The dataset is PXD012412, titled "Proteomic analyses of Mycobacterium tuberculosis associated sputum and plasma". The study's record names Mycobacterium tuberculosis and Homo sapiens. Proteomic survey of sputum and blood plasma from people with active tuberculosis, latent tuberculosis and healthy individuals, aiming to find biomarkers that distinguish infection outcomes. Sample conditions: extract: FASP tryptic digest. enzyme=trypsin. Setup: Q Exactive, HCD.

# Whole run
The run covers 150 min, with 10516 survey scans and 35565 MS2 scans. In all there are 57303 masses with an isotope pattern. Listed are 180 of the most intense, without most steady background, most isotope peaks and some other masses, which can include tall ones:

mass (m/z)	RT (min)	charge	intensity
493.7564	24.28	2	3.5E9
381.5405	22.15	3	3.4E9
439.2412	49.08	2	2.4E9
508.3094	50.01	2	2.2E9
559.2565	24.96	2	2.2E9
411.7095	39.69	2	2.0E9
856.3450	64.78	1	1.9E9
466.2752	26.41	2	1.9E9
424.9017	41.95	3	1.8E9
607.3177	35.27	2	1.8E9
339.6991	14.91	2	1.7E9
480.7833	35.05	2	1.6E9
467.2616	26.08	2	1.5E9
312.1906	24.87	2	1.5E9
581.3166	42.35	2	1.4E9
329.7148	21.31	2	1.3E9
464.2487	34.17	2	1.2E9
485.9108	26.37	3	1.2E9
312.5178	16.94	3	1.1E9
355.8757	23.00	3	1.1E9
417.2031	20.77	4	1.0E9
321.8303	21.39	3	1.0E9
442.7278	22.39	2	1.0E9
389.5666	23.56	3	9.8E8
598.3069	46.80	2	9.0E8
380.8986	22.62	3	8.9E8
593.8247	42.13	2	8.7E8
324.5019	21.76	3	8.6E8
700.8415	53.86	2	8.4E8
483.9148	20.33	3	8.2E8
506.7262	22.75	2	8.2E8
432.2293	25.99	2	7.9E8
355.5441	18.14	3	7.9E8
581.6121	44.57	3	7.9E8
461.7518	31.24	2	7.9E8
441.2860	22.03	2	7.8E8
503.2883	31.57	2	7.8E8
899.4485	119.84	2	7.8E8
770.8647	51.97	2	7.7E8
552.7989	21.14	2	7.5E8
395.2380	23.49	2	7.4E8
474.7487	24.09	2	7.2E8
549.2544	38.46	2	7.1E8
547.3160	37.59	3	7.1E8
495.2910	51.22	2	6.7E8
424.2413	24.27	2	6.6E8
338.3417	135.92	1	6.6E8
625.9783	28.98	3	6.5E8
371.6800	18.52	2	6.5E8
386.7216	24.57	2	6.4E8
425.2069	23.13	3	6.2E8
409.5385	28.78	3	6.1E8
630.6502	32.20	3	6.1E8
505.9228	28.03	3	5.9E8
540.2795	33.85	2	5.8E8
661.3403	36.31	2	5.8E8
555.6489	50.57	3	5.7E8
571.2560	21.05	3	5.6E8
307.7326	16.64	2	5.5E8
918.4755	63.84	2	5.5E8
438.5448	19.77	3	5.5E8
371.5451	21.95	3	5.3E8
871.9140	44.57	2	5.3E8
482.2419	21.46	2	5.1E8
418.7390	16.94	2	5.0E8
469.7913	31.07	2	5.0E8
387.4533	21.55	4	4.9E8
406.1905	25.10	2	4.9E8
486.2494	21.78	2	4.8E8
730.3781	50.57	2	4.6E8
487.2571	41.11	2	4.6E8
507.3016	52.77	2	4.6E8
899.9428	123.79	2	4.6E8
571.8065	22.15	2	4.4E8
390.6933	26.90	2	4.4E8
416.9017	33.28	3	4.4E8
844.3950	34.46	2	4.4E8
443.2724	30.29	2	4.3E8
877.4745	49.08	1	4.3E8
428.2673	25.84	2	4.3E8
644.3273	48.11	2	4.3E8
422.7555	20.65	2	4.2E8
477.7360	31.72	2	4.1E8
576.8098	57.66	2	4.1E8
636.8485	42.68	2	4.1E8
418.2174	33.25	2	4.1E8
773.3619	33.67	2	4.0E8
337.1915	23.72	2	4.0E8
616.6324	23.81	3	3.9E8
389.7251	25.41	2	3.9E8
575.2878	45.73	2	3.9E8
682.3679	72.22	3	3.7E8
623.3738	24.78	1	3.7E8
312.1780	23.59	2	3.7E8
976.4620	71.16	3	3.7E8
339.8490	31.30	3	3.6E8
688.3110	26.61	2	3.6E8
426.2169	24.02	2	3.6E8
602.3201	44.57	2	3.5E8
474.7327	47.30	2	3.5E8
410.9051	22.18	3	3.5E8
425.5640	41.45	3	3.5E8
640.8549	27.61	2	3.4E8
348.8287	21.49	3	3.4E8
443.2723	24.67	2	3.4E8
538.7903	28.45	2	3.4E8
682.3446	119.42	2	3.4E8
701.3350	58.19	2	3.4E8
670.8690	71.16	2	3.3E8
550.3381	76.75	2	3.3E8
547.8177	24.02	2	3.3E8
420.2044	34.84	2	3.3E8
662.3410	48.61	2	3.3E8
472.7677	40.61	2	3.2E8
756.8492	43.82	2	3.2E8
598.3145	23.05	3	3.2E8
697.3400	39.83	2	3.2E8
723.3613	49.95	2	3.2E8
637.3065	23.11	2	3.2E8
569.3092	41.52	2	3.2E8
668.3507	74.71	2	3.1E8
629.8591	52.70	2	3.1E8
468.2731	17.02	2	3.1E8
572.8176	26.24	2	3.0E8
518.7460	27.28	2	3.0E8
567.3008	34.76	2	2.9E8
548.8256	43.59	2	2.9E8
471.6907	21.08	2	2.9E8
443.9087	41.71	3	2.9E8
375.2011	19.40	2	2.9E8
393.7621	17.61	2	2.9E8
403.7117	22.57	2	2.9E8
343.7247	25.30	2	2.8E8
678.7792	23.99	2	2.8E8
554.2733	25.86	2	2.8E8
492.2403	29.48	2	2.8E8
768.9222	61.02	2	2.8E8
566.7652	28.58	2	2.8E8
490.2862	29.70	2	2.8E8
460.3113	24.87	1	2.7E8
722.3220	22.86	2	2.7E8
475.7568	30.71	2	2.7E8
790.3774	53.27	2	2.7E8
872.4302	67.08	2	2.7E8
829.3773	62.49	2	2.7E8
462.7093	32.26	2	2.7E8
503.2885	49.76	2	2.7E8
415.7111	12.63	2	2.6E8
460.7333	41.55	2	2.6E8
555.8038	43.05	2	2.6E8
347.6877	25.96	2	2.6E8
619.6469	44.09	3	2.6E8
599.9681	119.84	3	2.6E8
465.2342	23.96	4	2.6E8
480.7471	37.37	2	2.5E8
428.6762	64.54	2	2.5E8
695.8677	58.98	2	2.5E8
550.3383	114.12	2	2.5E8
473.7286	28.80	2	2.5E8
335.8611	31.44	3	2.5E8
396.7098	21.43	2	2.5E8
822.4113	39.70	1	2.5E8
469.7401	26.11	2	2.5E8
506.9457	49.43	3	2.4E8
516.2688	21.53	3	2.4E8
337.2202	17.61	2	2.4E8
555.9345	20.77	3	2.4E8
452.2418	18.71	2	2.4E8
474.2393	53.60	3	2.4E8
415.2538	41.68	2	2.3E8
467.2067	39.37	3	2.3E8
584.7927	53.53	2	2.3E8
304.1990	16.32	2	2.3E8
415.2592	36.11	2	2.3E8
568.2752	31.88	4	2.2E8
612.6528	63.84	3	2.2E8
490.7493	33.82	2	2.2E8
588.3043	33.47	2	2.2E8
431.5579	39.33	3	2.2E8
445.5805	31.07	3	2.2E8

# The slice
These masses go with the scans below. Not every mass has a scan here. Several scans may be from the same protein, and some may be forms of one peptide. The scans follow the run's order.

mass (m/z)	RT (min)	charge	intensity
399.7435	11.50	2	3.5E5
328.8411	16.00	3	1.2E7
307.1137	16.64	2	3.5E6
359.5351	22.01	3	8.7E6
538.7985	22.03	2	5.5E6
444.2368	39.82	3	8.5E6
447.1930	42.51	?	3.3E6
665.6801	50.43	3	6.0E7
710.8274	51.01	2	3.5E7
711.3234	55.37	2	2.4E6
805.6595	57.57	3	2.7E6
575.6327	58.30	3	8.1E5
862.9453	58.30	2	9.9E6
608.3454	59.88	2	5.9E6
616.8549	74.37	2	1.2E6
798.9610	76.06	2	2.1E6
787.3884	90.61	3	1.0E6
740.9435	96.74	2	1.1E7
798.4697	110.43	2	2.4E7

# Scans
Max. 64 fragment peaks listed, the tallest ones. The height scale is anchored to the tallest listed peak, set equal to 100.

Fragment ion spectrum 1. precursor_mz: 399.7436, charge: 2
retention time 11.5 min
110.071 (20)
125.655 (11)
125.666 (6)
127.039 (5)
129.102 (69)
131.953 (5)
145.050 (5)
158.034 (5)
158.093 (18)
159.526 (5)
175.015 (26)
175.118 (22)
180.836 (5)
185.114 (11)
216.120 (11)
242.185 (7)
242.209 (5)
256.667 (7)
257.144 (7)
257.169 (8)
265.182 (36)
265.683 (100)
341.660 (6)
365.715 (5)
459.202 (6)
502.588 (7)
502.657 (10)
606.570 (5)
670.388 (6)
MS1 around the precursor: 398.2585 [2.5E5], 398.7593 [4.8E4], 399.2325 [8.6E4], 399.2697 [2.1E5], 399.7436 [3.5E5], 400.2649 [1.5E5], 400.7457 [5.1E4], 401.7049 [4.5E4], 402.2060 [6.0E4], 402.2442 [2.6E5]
Matched peaks: 175.118 = y_1 +R, 670.388 = y_6, 242.185 = b_2 +KI, 158.093 = y_1-NH3
Call: KIPGLDR (prob. 55%)

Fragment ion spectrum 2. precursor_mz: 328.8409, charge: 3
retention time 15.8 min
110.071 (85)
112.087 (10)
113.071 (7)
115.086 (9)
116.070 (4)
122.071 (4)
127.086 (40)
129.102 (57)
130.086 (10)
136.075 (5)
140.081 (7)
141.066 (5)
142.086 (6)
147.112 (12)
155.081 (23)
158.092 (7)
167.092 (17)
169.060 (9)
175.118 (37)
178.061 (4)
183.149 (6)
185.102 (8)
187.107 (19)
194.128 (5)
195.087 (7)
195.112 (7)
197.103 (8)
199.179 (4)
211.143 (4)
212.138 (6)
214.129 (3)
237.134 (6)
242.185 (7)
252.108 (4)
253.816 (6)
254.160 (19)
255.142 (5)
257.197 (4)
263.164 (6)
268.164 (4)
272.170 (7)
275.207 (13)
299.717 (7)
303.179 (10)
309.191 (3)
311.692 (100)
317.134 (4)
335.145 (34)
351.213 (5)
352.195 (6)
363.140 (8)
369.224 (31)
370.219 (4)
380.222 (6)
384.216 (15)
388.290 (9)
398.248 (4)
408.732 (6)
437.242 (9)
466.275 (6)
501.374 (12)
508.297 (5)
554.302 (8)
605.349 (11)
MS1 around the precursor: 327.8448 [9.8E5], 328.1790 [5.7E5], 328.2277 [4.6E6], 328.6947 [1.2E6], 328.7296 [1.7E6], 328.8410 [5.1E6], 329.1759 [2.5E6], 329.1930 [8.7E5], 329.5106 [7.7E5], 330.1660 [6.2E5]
Matched peaks: 175.118 = y_1 +R, 272.170 = y_2 +P, 369.224 = y_3 +P, 466.275 = y_4 +P, 158.092 = y_1-NH3, 254.160 = y_2-H2O, 255.142 = y_2-NH3, 351.213 = y_3-H2O, 352.195 = y_3-NH3, 112.087 = immonium R-NH3
Call: KSSSEPPPR (prob. 80%)

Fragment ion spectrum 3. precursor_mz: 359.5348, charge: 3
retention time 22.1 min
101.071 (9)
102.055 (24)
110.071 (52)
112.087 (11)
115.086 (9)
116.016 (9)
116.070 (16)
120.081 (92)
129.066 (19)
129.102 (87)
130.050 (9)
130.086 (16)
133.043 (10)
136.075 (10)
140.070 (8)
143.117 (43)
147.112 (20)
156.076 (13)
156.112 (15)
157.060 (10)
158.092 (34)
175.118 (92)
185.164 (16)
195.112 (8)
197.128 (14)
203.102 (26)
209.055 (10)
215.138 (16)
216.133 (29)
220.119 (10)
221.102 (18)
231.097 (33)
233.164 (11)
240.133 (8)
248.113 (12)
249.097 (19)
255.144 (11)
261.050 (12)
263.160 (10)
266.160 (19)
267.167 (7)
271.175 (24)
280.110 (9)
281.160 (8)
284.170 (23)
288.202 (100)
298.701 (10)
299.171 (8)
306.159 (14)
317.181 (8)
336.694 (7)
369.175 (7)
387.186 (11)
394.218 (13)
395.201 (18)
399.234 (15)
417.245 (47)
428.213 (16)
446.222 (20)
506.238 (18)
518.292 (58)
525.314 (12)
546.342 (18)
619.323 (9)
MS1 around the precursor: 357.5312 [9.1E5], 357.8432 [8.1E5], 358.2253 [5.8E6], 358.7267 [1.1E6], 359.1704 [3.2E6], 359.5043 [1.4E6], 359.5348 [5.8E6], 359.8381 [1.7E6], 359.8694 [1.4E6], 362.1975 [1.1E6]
Matched peaks: 175.118 = y_1 +R, 288.202 = y_2 +L, 417.245 = y_3 +E, 518.292 = y_4 +T, 216.133 = b_2 +SK, 317.181 = b_3 +T, 446.222 = b_4 +E, 395.201 = b_7++ +ITE, 158.092 = y_1-NH3, 271.175 = y_2-NH3, 399.234 = y_3-H2O, 299.171 = b_3-H2O, 428.213 = b_4-H2O, 102.055 = immonium E, 112.087 = immonium R-NH3
Call: SKTEITELR (prob. 99%)

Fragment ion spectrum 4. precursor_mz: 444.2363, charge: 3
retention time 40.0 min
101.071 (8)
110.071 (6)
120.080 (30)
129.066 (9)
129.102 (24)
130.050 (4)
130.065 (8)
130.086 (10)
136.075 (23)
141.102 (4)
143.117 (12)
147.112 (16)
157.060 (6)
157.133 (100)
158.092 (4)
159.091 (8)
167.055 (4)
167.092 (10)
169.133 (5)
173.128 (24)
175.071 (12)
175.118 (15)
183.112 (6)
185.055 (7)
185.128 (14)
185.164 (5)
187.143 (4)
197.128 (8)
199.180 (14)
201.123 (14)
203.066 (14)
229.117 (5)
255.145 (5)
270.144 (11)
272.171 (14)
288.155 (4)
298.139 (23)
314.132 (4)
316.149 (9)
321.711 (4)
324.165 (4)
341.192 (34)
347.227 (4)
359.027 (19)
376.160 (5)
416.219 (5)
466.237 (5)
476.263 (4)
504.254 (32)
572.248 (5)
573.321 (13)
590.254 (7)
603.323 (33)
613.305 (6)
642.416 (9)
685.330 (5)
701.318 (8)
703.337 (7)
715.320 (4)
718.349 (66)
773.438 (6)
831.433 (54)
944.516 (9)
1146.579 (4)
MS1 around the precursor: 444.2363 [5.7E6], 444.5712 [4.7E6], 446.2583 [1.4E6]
Matched peaks: nothing assigned
Call: not identified

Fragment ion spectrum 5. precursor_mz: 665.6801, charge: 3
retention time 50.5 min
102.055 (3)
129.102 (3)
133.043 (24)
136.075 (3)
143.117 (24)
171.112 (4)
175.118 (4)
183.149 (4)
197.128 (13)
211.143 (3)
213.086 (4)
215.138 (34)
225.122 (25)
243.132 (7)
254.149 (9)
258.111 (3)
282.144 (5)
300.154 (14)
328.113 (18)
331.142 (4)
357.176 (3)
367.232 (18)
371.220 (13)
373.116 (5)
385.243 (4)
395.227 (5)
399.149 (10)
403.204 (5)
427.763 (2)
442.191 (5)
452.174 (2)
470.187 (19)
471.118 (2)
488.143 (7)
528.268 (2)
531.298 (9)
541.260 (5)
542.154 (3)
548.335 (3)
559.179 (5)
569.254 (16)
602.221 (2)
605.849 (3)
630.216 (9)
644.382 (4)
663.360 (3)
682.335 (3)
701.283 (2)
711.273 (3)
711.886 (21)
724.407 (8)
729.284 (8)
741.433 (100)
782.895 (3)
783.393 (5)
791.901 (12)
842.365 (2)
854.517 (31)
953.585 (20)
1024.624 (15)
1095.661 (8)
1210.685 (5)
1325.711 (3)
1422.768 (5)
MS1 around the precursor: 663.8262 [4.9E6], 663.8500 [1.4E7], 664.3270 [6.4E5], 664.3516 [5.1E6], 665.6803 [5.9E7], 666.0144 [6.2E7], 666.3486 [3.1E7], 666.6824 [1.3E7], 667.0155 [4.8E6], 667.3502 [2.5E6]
Matched peaks: 175.118 = y_1 +R, 403.204 = y_3 +NN, 531.298 = y_4 +K, 644.382 = y_5 +I, 741.433 = y_6 +P, 371.220 = y_6++, 854.517 = y_7 +I, 427.763 = y_7++, 953.585 = y_8 +V, 1024.624 = y_9 +A, 1095.661 = y_10 +A, 548.335 = y_10++, 1210.685 = y_11 +D, 605.849 = y_11++, 1325.711 = y_12 +D, 663.360 = y_12++, 1422.768 = y_13 +P, 711.886 = y_13++, 791.901 = y_14++ +C(+57.02), 243.132 = b_2 +EL, 300.154 = b_3 +G, 724.407 = y_6-NH3, 782.895 = y_14-H2O++, 783.393 = y_14-NH3++, 225.122 = b_2-H2O, 282.144 = b_3-H2O, 395.227 = b_4-H2O, 102.055 = a_1, 215.138 = a_2, 143.117 = int(LG-CO), 171.112 = int(LG), 183.149 = int(IP-CO), 211.143 = int(IP), 213.086 = int(PD), 328.113 = int(PDD), 331.142 = int(GIC(+57.02)), 357.176 = int(DAAV), 373.116 = int(C(+57.02)PD), 399.149 = int(PDDA), 470.187 = int(PDDAA), 488.143 = int(C(+57.02)PDD), 569.254 = int(PDDAAV), 133.043 = immonium C(cam)
Call: ELGIC(+57.02)PDDAAVIPIKNNR (prob. 99%)

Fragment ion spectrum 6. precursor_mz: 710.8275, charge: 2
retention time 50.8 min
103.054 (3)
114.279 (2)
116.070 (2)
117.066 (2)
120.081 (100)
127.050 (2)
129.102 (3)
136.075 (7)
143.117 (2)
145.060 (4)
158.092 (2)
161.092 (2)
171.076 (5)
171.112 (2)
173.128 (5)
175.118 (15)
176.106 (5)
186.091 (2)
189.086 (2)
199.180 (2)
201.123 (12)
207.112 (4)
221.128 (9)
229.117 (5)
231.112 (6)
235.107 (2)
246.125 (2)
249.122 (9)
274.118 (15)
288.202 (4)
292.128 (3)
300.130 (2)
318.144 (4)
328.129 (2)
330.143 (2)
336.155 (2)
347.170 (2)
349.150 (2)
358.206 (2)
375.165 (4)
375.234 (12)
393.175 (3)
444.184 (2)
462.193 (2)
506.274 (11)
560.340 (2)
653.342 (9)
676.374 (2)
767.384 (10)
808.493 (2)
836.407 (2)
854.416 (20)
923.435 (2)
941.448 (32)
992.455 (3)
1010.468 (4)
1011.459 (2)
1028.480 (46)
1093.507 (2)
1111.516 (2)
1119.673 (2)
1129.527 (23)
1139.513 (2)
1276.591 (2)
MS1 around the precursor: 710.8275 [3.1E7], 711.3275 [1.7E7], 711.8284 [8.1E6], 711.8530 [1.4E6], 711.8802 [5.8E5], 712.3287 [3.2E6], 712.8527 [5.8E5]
Matched peaks: 175.118 = y_1 +R, 288.202 = y_2 +I, 375.234 = y_3 +S, 506.274 = y_4 +M, 653.342 = y_5 +F, 767.384 = y_6 +N, 854.416 = y_7 +S, 941.448 = y_8 +S, 1028.480 = y_9 +S, 1129.527 = y_10 +T, 1276.591 = y_11 +F, 145.060 = b_2 +GS, 292.128 = b_3 +F, 393.175 = b_4 +T, 158.092 = y_1-NH3, 358.206 = y_3-NH3, 836.407 = y_7-H2O, 923.435 = y_8-H2O, 1010.468 = y_9-H2O, 1011.459 = y_9-NH3, 1111.516 = y_10-H2O, 127.050 = b_2-H2O, 274.118 = b_3-H2O, 375.165 = b_4-H2O, 462.193 = b_5-H2O, 117.066 = a_2, 161.092 = int(TS-CO), 171.076 = int(TS-H2O), 173.128 = int(SI-CO), 189.086 = int(TS), 201.123 = int(SI), 207.112 = int(SF-CO), 221.128 = int(FT-CO), 231.112 = int(FT-H2O), 235.107 = int(SF), 249.122 = int(FT), 318.144 = int(SFT-H2O), 336.155 = int(SFT), 349.150 = int(SNF), 120.081 = immonium F
Call: GSFTSSSNFMSIR (prob. 99%)

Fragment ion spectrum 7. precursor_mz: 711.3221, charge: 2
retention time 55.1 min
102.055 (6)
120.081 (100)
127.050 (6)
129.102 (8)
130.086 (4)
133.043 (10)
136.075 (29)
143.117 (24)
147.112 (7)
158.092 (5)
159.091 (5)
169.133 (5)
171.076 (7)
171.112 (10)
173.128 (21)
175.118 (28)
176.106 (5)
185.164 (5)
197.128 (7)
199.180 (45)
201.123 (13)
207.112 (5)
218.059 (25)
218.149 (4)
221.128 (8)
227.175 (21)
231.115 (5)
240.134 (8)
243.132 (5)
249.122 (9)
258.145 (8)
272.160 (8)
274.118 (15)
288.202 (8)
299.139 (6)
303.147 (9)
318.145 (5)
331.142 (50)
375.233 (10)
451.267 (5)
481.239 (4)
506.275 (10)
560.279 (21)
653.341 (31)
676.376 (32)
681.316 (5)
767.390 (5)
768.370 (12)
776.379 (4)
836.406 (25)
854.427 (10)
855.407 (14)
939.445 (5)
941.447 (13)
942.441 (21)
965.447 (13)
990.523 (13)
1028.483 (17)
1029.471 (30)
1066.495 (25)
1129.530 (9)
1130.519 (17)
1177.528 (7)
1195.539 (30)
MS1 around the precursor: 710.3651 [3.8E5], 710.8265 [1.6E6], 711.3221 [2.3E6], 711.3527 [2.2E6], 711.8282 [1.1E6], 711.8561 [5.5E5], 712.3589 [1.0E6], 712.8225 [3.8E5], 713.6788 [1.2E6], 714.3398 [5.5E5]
Relative to scan 6, this peptide measures about 0.99 Da heavier. Shared peaks include scan 6's y_1, y_2, y_3, y_4 and y_5. Shifted by that mass: scan 6's y_6 to 768.370, y_7 to 855.407, y_8 to 942.441, y_9 to 1029.471, y_10 to 1130.519.
Matched peaks: 175.118 = y_1 +R, 288.202 = y_2 +I, 375.233 = y_3 +S, 506.275 = y_4 +M, 653.341 = y_5 +F, 768.370 = y_6 +N(+0.98), 855.407 = y_7 +S, 942.441 = y_8 +S, 1029.471 = y_9 +S, 1130.519 = y_10 +T, 158.092 = y_1-NH3, 127.050 = b_2-H2O, 274.118 = b_3-H2O, 120.081 = immonium F
Call: GSFTSSSN(+0.98)FMSIR (prob. 95%)

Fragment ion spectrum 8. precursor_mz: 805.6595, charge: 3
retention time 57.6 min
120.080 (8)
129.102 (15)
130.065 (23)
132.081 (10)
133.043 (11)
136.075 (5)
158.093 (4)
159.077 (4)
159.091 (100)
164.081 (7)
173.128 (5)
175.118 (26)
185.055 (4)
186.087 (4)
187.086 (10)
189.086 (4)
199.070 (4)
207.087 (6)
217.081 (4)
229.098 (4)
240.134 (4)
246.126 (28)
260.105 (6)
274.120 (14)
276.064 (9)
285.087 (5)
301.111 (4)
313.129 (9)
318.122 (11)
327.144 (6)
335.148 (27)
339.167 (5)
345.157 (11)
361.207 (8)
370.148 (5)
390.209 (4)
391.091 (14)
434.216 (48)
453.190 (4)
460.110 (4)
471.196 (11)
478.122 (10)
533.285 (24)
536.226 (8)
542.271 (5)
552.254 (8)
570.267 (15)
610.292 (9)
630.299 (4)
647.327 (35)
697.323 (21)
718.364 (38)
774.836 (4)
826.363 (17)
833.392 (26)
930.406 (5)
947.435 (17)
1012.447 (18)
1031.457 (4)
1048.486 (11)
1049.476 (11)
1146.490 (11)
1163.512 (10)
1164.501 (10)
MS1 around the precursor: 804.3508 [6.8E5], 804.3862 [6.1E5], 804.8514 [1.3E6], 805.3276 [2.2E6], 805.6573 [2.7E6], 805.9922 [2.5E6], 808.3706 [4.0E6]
Matched peaks: 175.118 = y_1 +R, 335.148 = y_2 +C(+57.02), 434.216 = y_3 +V, 533.285 = y_4 +V, 647.327 = y_5 +N, 718.364 = y_6 +A, 833.392 = y_7 +D, 947.435 = y_8 +N, 1048.486 = y_9 +T, 1163.512 = y_10 +D, 158.093 = y_1-NH3, 318.122 = y_2-NH3, 630.299 = y_5-NH3, 930.406 = y_8-NH3, 1031.457 = y_9-NH3, 1146.490 = y_10-NH3, 313.129 = b_3-H2O, 370.148 = b_4-H2O, 471.196 = b_5-H2O, 570.267 = b_6-H2O, 159.077 = int(GT), 186.087 = int(AN), 189.086 = int(DT-CO), 199.070 = int(DT-H2O), 217.081 = int(DT), 260.105 = int(VC(+57.02)), 274.120 = int(SW), 276.064 = int(C(+57.02)D), 301.111 = int(NDA), 327.144 = int(WGT-H2O), 345.157 = int(WGT), 391.091 = int(C(+57.02)DD), 478.122 = int(C(+57.02)DDS), 133.043 = immonium C(cam), 159.091 = immonium W
Call: GSWGTVC(+57.02)DDSWDTNDANVVC(+57.02)R selected as M+1 (prob. 90%)

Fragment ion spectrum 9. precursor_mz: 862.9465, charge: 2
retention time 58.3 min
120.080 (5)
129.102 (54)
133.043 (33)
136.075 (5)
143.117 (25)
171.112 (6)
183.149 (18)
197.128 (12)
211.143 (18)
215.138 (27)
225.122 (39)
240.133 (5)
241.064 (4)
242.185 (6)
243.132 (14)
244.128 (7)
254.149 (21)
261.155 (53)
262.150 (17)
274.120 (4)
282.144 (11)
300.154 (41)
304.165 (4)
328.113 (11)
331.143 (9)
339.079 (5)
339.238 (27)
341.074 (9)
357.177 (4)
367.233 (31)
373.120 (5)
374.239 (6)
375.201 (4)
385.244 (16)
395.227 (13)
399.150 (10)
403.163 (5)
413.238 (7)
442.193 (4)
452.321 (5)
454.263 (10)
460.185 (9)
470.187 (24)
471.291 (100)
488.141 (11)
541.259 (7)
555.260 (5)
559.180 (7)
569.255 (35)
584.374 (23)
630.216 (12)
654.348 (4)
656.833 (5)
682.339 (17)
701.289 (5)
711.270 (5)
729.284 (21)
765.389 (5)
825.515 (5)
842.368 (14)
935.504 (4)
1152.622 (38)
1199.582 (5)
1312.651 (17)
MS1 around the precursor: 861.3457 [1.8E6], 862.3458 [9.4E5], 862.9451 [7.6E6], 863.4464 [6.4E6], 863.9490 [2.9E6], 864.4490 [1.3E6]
Against scan 5, this peptide measures about 270.14 Da lighter. The peaks in common include scan 5's b_2 and b_3. Moved by the same mass: scan 5's y_4 to 261.155 (y_2 here), y_5 to 374.239 (y_3 here), y_6 to 471.291 (y_4 here), y_7 to 584.374 (y_5 here), y_10 to 825.515 (y_8 here).
Matched peaks: 261.155 = y_2 +KN, 374.239 = y_3 +I, 471.291 = y_4 +P, 584.374 = y_5 +I, 825.515 = y_8 +AAV, 1152.622 = y_11 +PDD, 1312.651 = y_12 +C(+57.02), 656.833 = y_12++, 243.132 = b_2 +EL, 300.154 = b_3 +G, 413.238 = b_4 +I, 244.128 = y_2-NH3, 454.263 = y_4-NH3, 225.122 = b_2-H2O, 282.144 = b_3-H2O, 395.227 = b_4-H2O, 555.260 = b_5-H2O, 215.138 = a_2, 385.244 = a_4, 143.117 = int(LG-CO), 171.112 = int(LG), 183.149 = int(IP-CO), 211.143 = int(IP), 242.185 = int(IK), 274.120 = int(IC(+57.02)), 328.113 = int(PDD), 331.143 = int(GIC(+57.02)), 339.238 = int(PIK), 357.177 = int(DAAV), 399.150 = int(PDDA), 452.321 = int(IPIK), 470.187 = int(PDDAA), 488.141 = int(C(+57.02)PDD), 569.255 = int(PDDAAV), 133.043 = immonium C(cam)
Call: ELGIC(+57.02)PDDAAVIPIKN (prob. 99%)

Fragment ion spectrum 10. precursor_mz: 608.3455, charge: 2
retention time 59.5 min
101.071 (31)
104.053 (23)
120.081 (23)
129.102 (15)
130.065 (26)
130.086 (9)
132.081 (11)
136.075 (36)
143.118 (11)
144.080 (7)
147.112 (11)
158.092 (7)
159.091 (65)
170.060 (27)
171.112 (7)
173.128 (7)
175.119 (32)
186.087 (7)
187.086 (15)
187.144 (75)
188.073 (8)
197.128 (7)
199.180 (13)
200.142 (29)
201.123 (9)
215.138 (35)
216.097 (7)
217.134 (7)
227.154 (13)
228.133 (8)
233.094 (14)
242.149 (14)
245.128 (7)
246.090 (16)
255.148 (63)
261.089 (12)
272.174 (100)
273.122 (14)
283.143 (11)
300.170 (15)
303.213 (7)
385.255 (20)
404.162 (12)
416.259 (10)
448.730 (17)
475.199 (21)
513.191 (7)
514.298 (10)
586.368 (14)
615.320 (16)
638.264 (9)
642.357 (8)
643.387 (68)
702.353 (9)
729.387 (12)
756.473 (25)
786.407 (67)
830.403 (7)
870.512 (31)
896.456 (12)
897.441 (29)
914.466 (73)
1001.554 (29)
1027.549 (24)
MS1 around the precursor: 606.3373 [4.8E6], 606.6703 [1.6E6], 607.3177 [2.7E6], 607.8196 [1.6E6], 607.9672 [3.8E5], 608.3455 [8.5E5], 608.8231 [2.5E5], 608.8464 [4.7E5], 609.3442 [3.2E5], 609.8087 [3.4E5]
Matched peaks: 175.119 = y_1 +R, 416.259 = y_4 +AVA, 586.368 = y_6 +GL, 643.387 = y_7 +G, 756.473 = y_8 +L, 870.512 = y_9 +N, 1001.554 = y_10 +M, 215.138 = b_2 +TL, 158.092 = y_1-NH3, 197.128 = b_2-H2O, 187.144 = a_2, 228.133 = int(LGG), 242.149 = int(GLA), 104.053 = immonium M
Call: TLMNLGGLAVAR (prob. 99%)
Looks chimeric with: WLQGSQELPR, charge 2, m/z 607.32; its peaks: 300.170 = b_2, 385.255 = y_3, 514.298 = y_4, 642.357 = y_5, 729.387 = y_6, 786.407 = y_7, 914.466 = y_8, 1027.549 = y_9

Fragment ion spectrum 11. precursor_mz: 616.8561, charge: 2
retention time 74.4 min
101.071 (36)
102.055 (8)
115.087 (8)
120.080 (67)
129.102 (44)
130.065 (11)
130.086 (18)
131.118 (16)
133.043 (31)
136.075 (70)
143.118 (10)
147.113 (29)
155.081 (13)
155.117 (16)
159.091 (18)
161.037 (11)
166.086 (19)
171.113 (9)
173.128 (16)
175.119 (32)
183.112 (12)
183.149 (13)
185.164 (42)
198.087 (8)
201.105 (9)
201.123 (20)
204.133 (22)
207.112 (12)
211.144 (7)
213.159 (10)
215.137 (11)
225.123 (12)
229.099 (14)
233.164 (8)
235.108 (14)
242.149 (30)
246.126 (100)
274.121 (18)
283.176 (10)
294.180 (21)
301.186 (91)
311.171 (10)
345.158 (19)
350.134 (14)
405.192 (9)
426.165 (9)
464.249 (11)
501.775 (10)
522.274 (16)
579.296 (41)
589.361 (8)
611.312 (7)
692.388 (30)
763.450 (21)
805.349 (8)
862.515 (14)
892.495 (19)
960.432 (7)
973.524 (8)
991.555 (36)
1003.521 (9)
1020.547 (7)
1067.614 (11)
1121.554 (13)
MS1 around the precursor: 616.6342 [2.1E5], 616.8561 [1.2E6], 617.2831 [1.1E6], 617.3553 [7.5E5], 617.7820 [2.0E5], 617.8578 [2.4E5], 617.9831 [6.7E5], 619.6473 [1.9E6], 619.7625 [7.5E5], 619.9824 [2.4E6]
Matched peaks: 147.113 = y_1 +K, 294.180 = y_2 +F, 522.274 = y_4 +PM, 579.296 = y_5 +G, 692.388 = y_6 +L, 892.495 = y_8 +SL, 1020.547 = y_9 +Q, 213.159 = b_2 +VL, 129.102 = y_1-H2O, 130.086 = y_1-NH3, 1003.521 = y_9-NH3, 501.775 = y_9-H2O++, 185.164 = a_2, 101.071 = immonium Q, 120.080 = immonium F
Call: VLQSLLGPMFK (prob. 99%)

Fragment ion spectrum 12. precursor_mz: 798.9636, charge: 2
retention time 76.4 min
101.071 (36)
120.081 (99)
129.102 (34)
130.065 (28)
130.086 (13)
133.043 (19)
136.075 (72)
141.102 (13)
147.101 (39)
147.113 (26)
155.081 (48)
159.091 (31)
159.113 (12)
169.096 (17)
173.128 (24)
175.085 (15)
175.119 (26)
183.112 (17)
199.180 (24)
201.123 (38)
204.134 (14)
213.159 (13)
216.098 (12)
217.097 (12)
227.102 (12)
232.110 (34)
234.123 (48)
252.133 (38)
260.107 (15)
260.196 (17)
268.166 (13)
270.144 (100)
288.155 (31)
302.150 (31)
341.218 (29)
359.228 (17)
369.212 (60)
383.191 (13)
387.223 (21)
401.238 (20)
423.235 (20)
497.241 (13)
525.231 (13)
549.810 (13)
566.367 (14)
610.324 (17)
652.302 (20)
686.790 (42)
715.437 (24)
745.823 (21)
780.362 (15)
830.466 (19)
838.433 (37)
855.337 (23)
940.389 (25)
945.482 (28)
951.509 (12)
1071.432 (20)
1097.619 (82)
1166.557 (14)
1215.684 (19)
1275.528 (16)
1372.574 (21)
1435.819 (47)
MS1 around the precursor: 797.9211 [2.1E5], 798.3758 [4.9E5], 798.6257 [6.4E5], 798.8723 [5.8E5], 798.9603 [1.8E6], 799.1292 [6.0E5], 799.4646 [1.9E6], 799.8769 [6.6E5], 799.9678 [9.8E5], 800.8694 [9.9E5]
Matched peaks: 147.113 = y_1 +K, 260.196 = y_2 +I, 715.437 = y_6, 830.466 = y_7 +N(+0.98), 1097.619 = y_10 +PGL, 201.123 = b_2 +VT, 288.155 = b_3 +S, 387.223 = b_4 +V, 129.102 = y_1-H2O, 130.086 = y_1-NH3, 183.112 = b_2-H2O, 270.144 = b_3-H2O, 369.212 = b_4-H2O, 173.128 = a_2, 359.228 = a_4, 268.166 = int(IPG), 341.218 = int(NII), 383.191 = int(PGLN(+0.98)), 401.238 = int(TSVI)
Call: VTSVIPGLN(+0.98)NIIDIK (prob. 90%); or VTSVIPGLNN(+0.98)IIDIK (prob. 5%)

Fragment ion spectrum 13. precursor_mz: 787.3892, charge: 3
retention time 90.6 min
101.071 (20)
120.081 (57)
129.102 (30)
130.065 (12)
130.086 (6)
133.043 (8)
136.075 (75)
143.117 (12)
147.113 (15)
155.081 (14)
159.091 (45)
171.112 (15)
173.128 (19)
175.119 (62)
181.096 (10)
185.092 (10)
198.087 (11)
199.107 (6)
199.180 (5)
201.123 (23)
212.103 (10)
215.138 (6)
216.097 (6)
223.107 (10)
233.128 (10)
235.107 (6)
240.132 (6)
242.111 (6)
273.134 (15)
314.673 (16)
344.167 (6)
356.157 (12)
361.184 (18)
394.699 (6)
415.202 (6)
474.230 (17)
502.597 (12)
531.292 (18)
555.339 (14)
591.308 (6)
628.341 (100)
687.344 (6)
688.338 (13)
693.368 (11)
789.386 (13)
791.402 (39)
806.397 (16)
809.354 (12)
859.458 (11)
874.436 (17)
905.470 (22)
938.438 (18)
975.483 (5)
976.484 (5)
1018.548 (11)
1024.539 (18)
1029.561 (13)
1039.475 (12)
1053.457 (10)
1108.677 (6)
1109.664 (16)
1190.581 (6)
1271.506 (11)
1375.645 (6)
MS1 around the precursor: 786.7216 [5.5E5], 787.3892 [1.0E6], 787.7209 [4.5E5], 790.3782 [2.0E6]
Matched peaks: nothing assigned
Call: no confident match

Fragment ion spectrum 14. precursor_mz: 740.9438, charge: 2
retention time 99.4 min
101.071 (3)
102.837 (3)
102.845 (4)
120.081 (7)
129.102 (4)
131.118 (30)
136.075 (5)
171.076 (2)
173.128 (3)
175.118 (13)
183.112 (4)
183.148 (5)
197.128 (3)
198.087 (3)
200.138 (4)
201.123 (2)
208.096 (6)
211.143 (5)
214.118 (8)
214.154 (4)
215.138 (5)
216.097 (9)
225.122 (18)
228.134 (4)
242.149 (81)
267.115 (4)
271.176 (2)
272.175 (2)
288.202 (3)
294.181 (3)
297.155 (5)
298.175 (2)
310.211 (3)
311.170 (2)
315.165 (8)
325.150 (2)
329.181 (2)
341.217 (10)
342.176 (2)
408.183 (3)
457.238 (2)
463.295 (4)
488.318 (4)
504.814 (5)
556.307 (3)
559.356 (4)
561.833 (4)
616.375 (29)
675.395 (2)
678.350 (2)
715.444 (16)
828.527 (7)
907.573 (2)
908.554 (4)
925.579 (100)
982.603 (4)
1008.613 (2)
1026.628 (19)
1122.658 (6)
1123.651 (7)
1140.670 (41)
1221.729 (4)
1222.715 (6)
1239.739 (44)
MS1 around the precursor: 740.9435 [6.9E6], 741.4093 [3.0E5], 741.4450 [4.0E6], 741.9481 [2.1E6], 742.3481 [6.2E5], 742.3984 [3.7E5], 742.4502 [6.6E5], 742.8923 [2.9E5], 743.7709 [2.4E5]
Matched peaks: 175.118 = y_1 +R, 288.202 = y_2 +L, 488.318 = y_4 +SL, 559.356 = y_5 +A, 616.375 = y_6 +G, 715.444 = y_7 +V, 828.527 = y_8 +L, 925.579 = y_9 +P, 463.295 = y_9++, 1026.628 = y_10 +T, 1140.670 = y_11 +N, 1239.739 = y_12 +V, 242.149 = b_2 +LQ, 341.217 = b_3 +V, 556.307 = b_5 +NT, 271.176 = y_2-NH3, 907.573 = y_9-H2O, 908.554 = y_9-NH3, 1008.613 = y_10-H2O, 504.814 = y_10-H2O++, 1122.658 = y_11-H2O, 1123.651 = y_11-NH3, 561.833 = y_11-H2O++, 1221.729 = y_12-H2O, 1222.715 = y_12-NH3, 675.395 = y_13-H2O++, 225.122 = b_2-NH3, 214.154 = a_2, 173.128 = int(SL-CO), 183.112 = int(SL-H2O), 183.148 = int(PL-CO), 198.087 = int(NT-H2O), 200.138 = int(QV-CO), 201.123 = int(SL), 211.143 = int(PL), 214.118 = int(VN), 216.097 = int(NT), 228.134 = int(QV), 297.155 = int(VNT-H2O), 310.211 = int(PLV), 315.165 = int(VNT), 329.181 = int(GASL), 342.176 = int(QVN), 101.071 = immonium Q
Call: LQVNTPLVGASLLR (prob. 99%)

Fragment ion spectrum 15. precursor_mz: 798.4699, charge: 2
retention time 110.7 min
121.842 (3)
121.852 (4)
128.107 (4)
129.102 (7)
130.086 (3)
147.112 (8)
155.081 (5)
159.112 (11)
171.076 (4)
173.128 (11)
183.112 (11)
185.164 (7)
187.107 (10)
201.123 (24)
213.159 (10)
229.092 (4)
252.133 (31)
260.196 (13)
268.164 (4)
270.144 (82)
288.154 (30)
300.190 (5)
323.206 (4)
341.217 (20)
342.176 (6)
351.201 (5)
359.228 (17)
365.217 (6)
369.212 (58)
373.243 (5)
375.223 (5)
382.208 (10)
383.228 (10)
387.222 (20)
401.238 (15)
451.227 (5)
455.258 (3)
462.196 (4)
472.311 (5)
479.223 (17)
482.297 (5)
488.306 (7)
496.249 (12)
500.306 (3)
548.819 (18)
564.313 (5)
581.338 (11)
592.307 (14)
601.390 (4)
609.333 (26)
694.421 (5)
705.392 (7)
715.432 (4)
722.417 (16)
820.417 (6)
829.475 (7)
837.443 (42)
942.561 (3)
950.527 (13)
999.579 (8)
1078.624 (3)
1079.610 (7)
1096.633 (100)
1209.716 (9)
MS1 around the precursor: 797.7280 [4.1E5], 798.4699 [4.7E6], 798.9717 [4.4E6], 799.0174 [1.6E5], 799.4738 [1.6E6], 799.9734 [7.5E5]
Compared with scan 12, the neutral mass is about 0.99 Da lighter. Shared peaks include scan 12's b_2, b_3, b_4, y_1, y_2 and y_6. Moved by the same mass: that scan's y_7 to 829.475, y_10 to 1096.633.
Matched peaks: 147.112 = y_1 +K, 260.196 = y_2 +I, 375.223 = y_3 +D, 488.306 = y_4 +I, 601.390 = y_5 +I, 715.432 = y_6 +N, 829.475 = y_7 +N, 942.561 = y_8 +L, 999.579 = y_9 +G, 1096.633 = y_10 +P, 548.819 = y_10++, 1209.716 = y_11 +I, 201.123 = b_2 +VT, 288.154 = b_3 +S, 387.222 = b_4 +V, 500.306 = b_5 +I, 129.102 = y_1-H2O, 130.086 = y_1-NH3, 1078.624 = y_10-H2O, 1079.610 = y_10-NH3, 183.112 = b_2-H2O, 270.144 = b_3-H2O, 369.212 = b_4-H2O, 482.297 = b_5-H2O, 173.128 = a_2, 359.228 = a_4, 472.311 = a_5, 155.081 = int(PG), 159.112 = int(SV-CO), 185.164 = int(VI-CO), 187.107 = int(SV), 213.159 = int(VI), 229.092 = int(NN), 268.164 = int(IPG), 300.190 = int(SVI), 341.217 = int(NII), 342.176 = int(LNN), 382.208 = int(PGLN), 401.238 = int(TSVI), 455.258 = int(LNNI), 496.249 = int(PGLNN), 609.333 = int(PGLNNI)
Call: VTSVIPGLNNIIDIK (prob. 99%)

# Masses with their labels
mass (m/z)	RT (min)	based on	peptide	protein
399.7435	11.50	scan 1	KIPGLDR (uncertain)	MUC16, if the peptide is right
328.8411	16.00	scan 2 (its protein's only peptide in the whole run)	KSSSEPPPR (uncertain)	KMT2A, if the peptide is right (rests on one peptide)
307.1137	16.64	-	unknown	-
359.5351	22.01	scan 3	SKTEITELR	KRT13 (or a close relative), a contaminant
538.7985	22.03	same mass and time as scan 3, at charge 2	SKTEITELR	KRT13 (or a close relative), a contaminant
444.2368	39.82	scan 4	unknown	-
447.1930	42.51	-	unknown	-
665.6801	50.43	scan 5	ELGIC(+57.02)PDDAAVIPIKNNR	PIP
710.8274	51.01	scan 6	GSFTSSSNFMSIR	DMBT1
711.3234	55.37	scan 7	GSFTSSSN(+0.98)FMSIR	DMBT1
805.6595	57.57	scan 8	GSWGTVC(+57.02)DDSWDTNDANVVC(+57.02)R selected as M+1	DMBT1
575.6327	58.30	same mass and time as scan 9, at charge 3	ELGIC(+57.02)PDDAAVIPIKN	PIP
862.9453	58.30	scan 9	ELGIC(+57.02)PDDAAVIPIKN	PIP
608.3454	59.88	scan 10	TLMNLGGLAVAR	TAGLN2
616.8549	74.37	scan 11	VLQSLLGPMFK	MUC16
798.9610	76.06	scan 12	VTSVIPGLN(+0.98)NIIDIK (site uncertain)	BPIFA1
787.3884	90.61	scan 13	unknown	-
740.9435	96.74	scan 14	LQVNTPLVGASLLR	BPIFA1
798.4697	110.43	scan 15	VTSVIPGLNNIIDIK	BPIFA1

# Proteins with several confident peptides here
- Scans 5 and 9: 2 peptides of Prolactin-inducible protein (PIP, P12273). These scans cover residues 119-136 of its 146 residues.
- Scans 6, 7 and 8: 2 peptides of Scavenger receptor cysteine-rich domain-containing protein DMBT1 (DMBT1, Q9UGM3). These scans cover residues 121-141 and 2086-2098 of its 2413 residues.
- Scans 12, 14 and 15: 2 peptides of BPI fold-containing family A member 1 (BPIFA1, Q9NP55). These scans cover residues 95-109 and 139-152 of its 256 residues.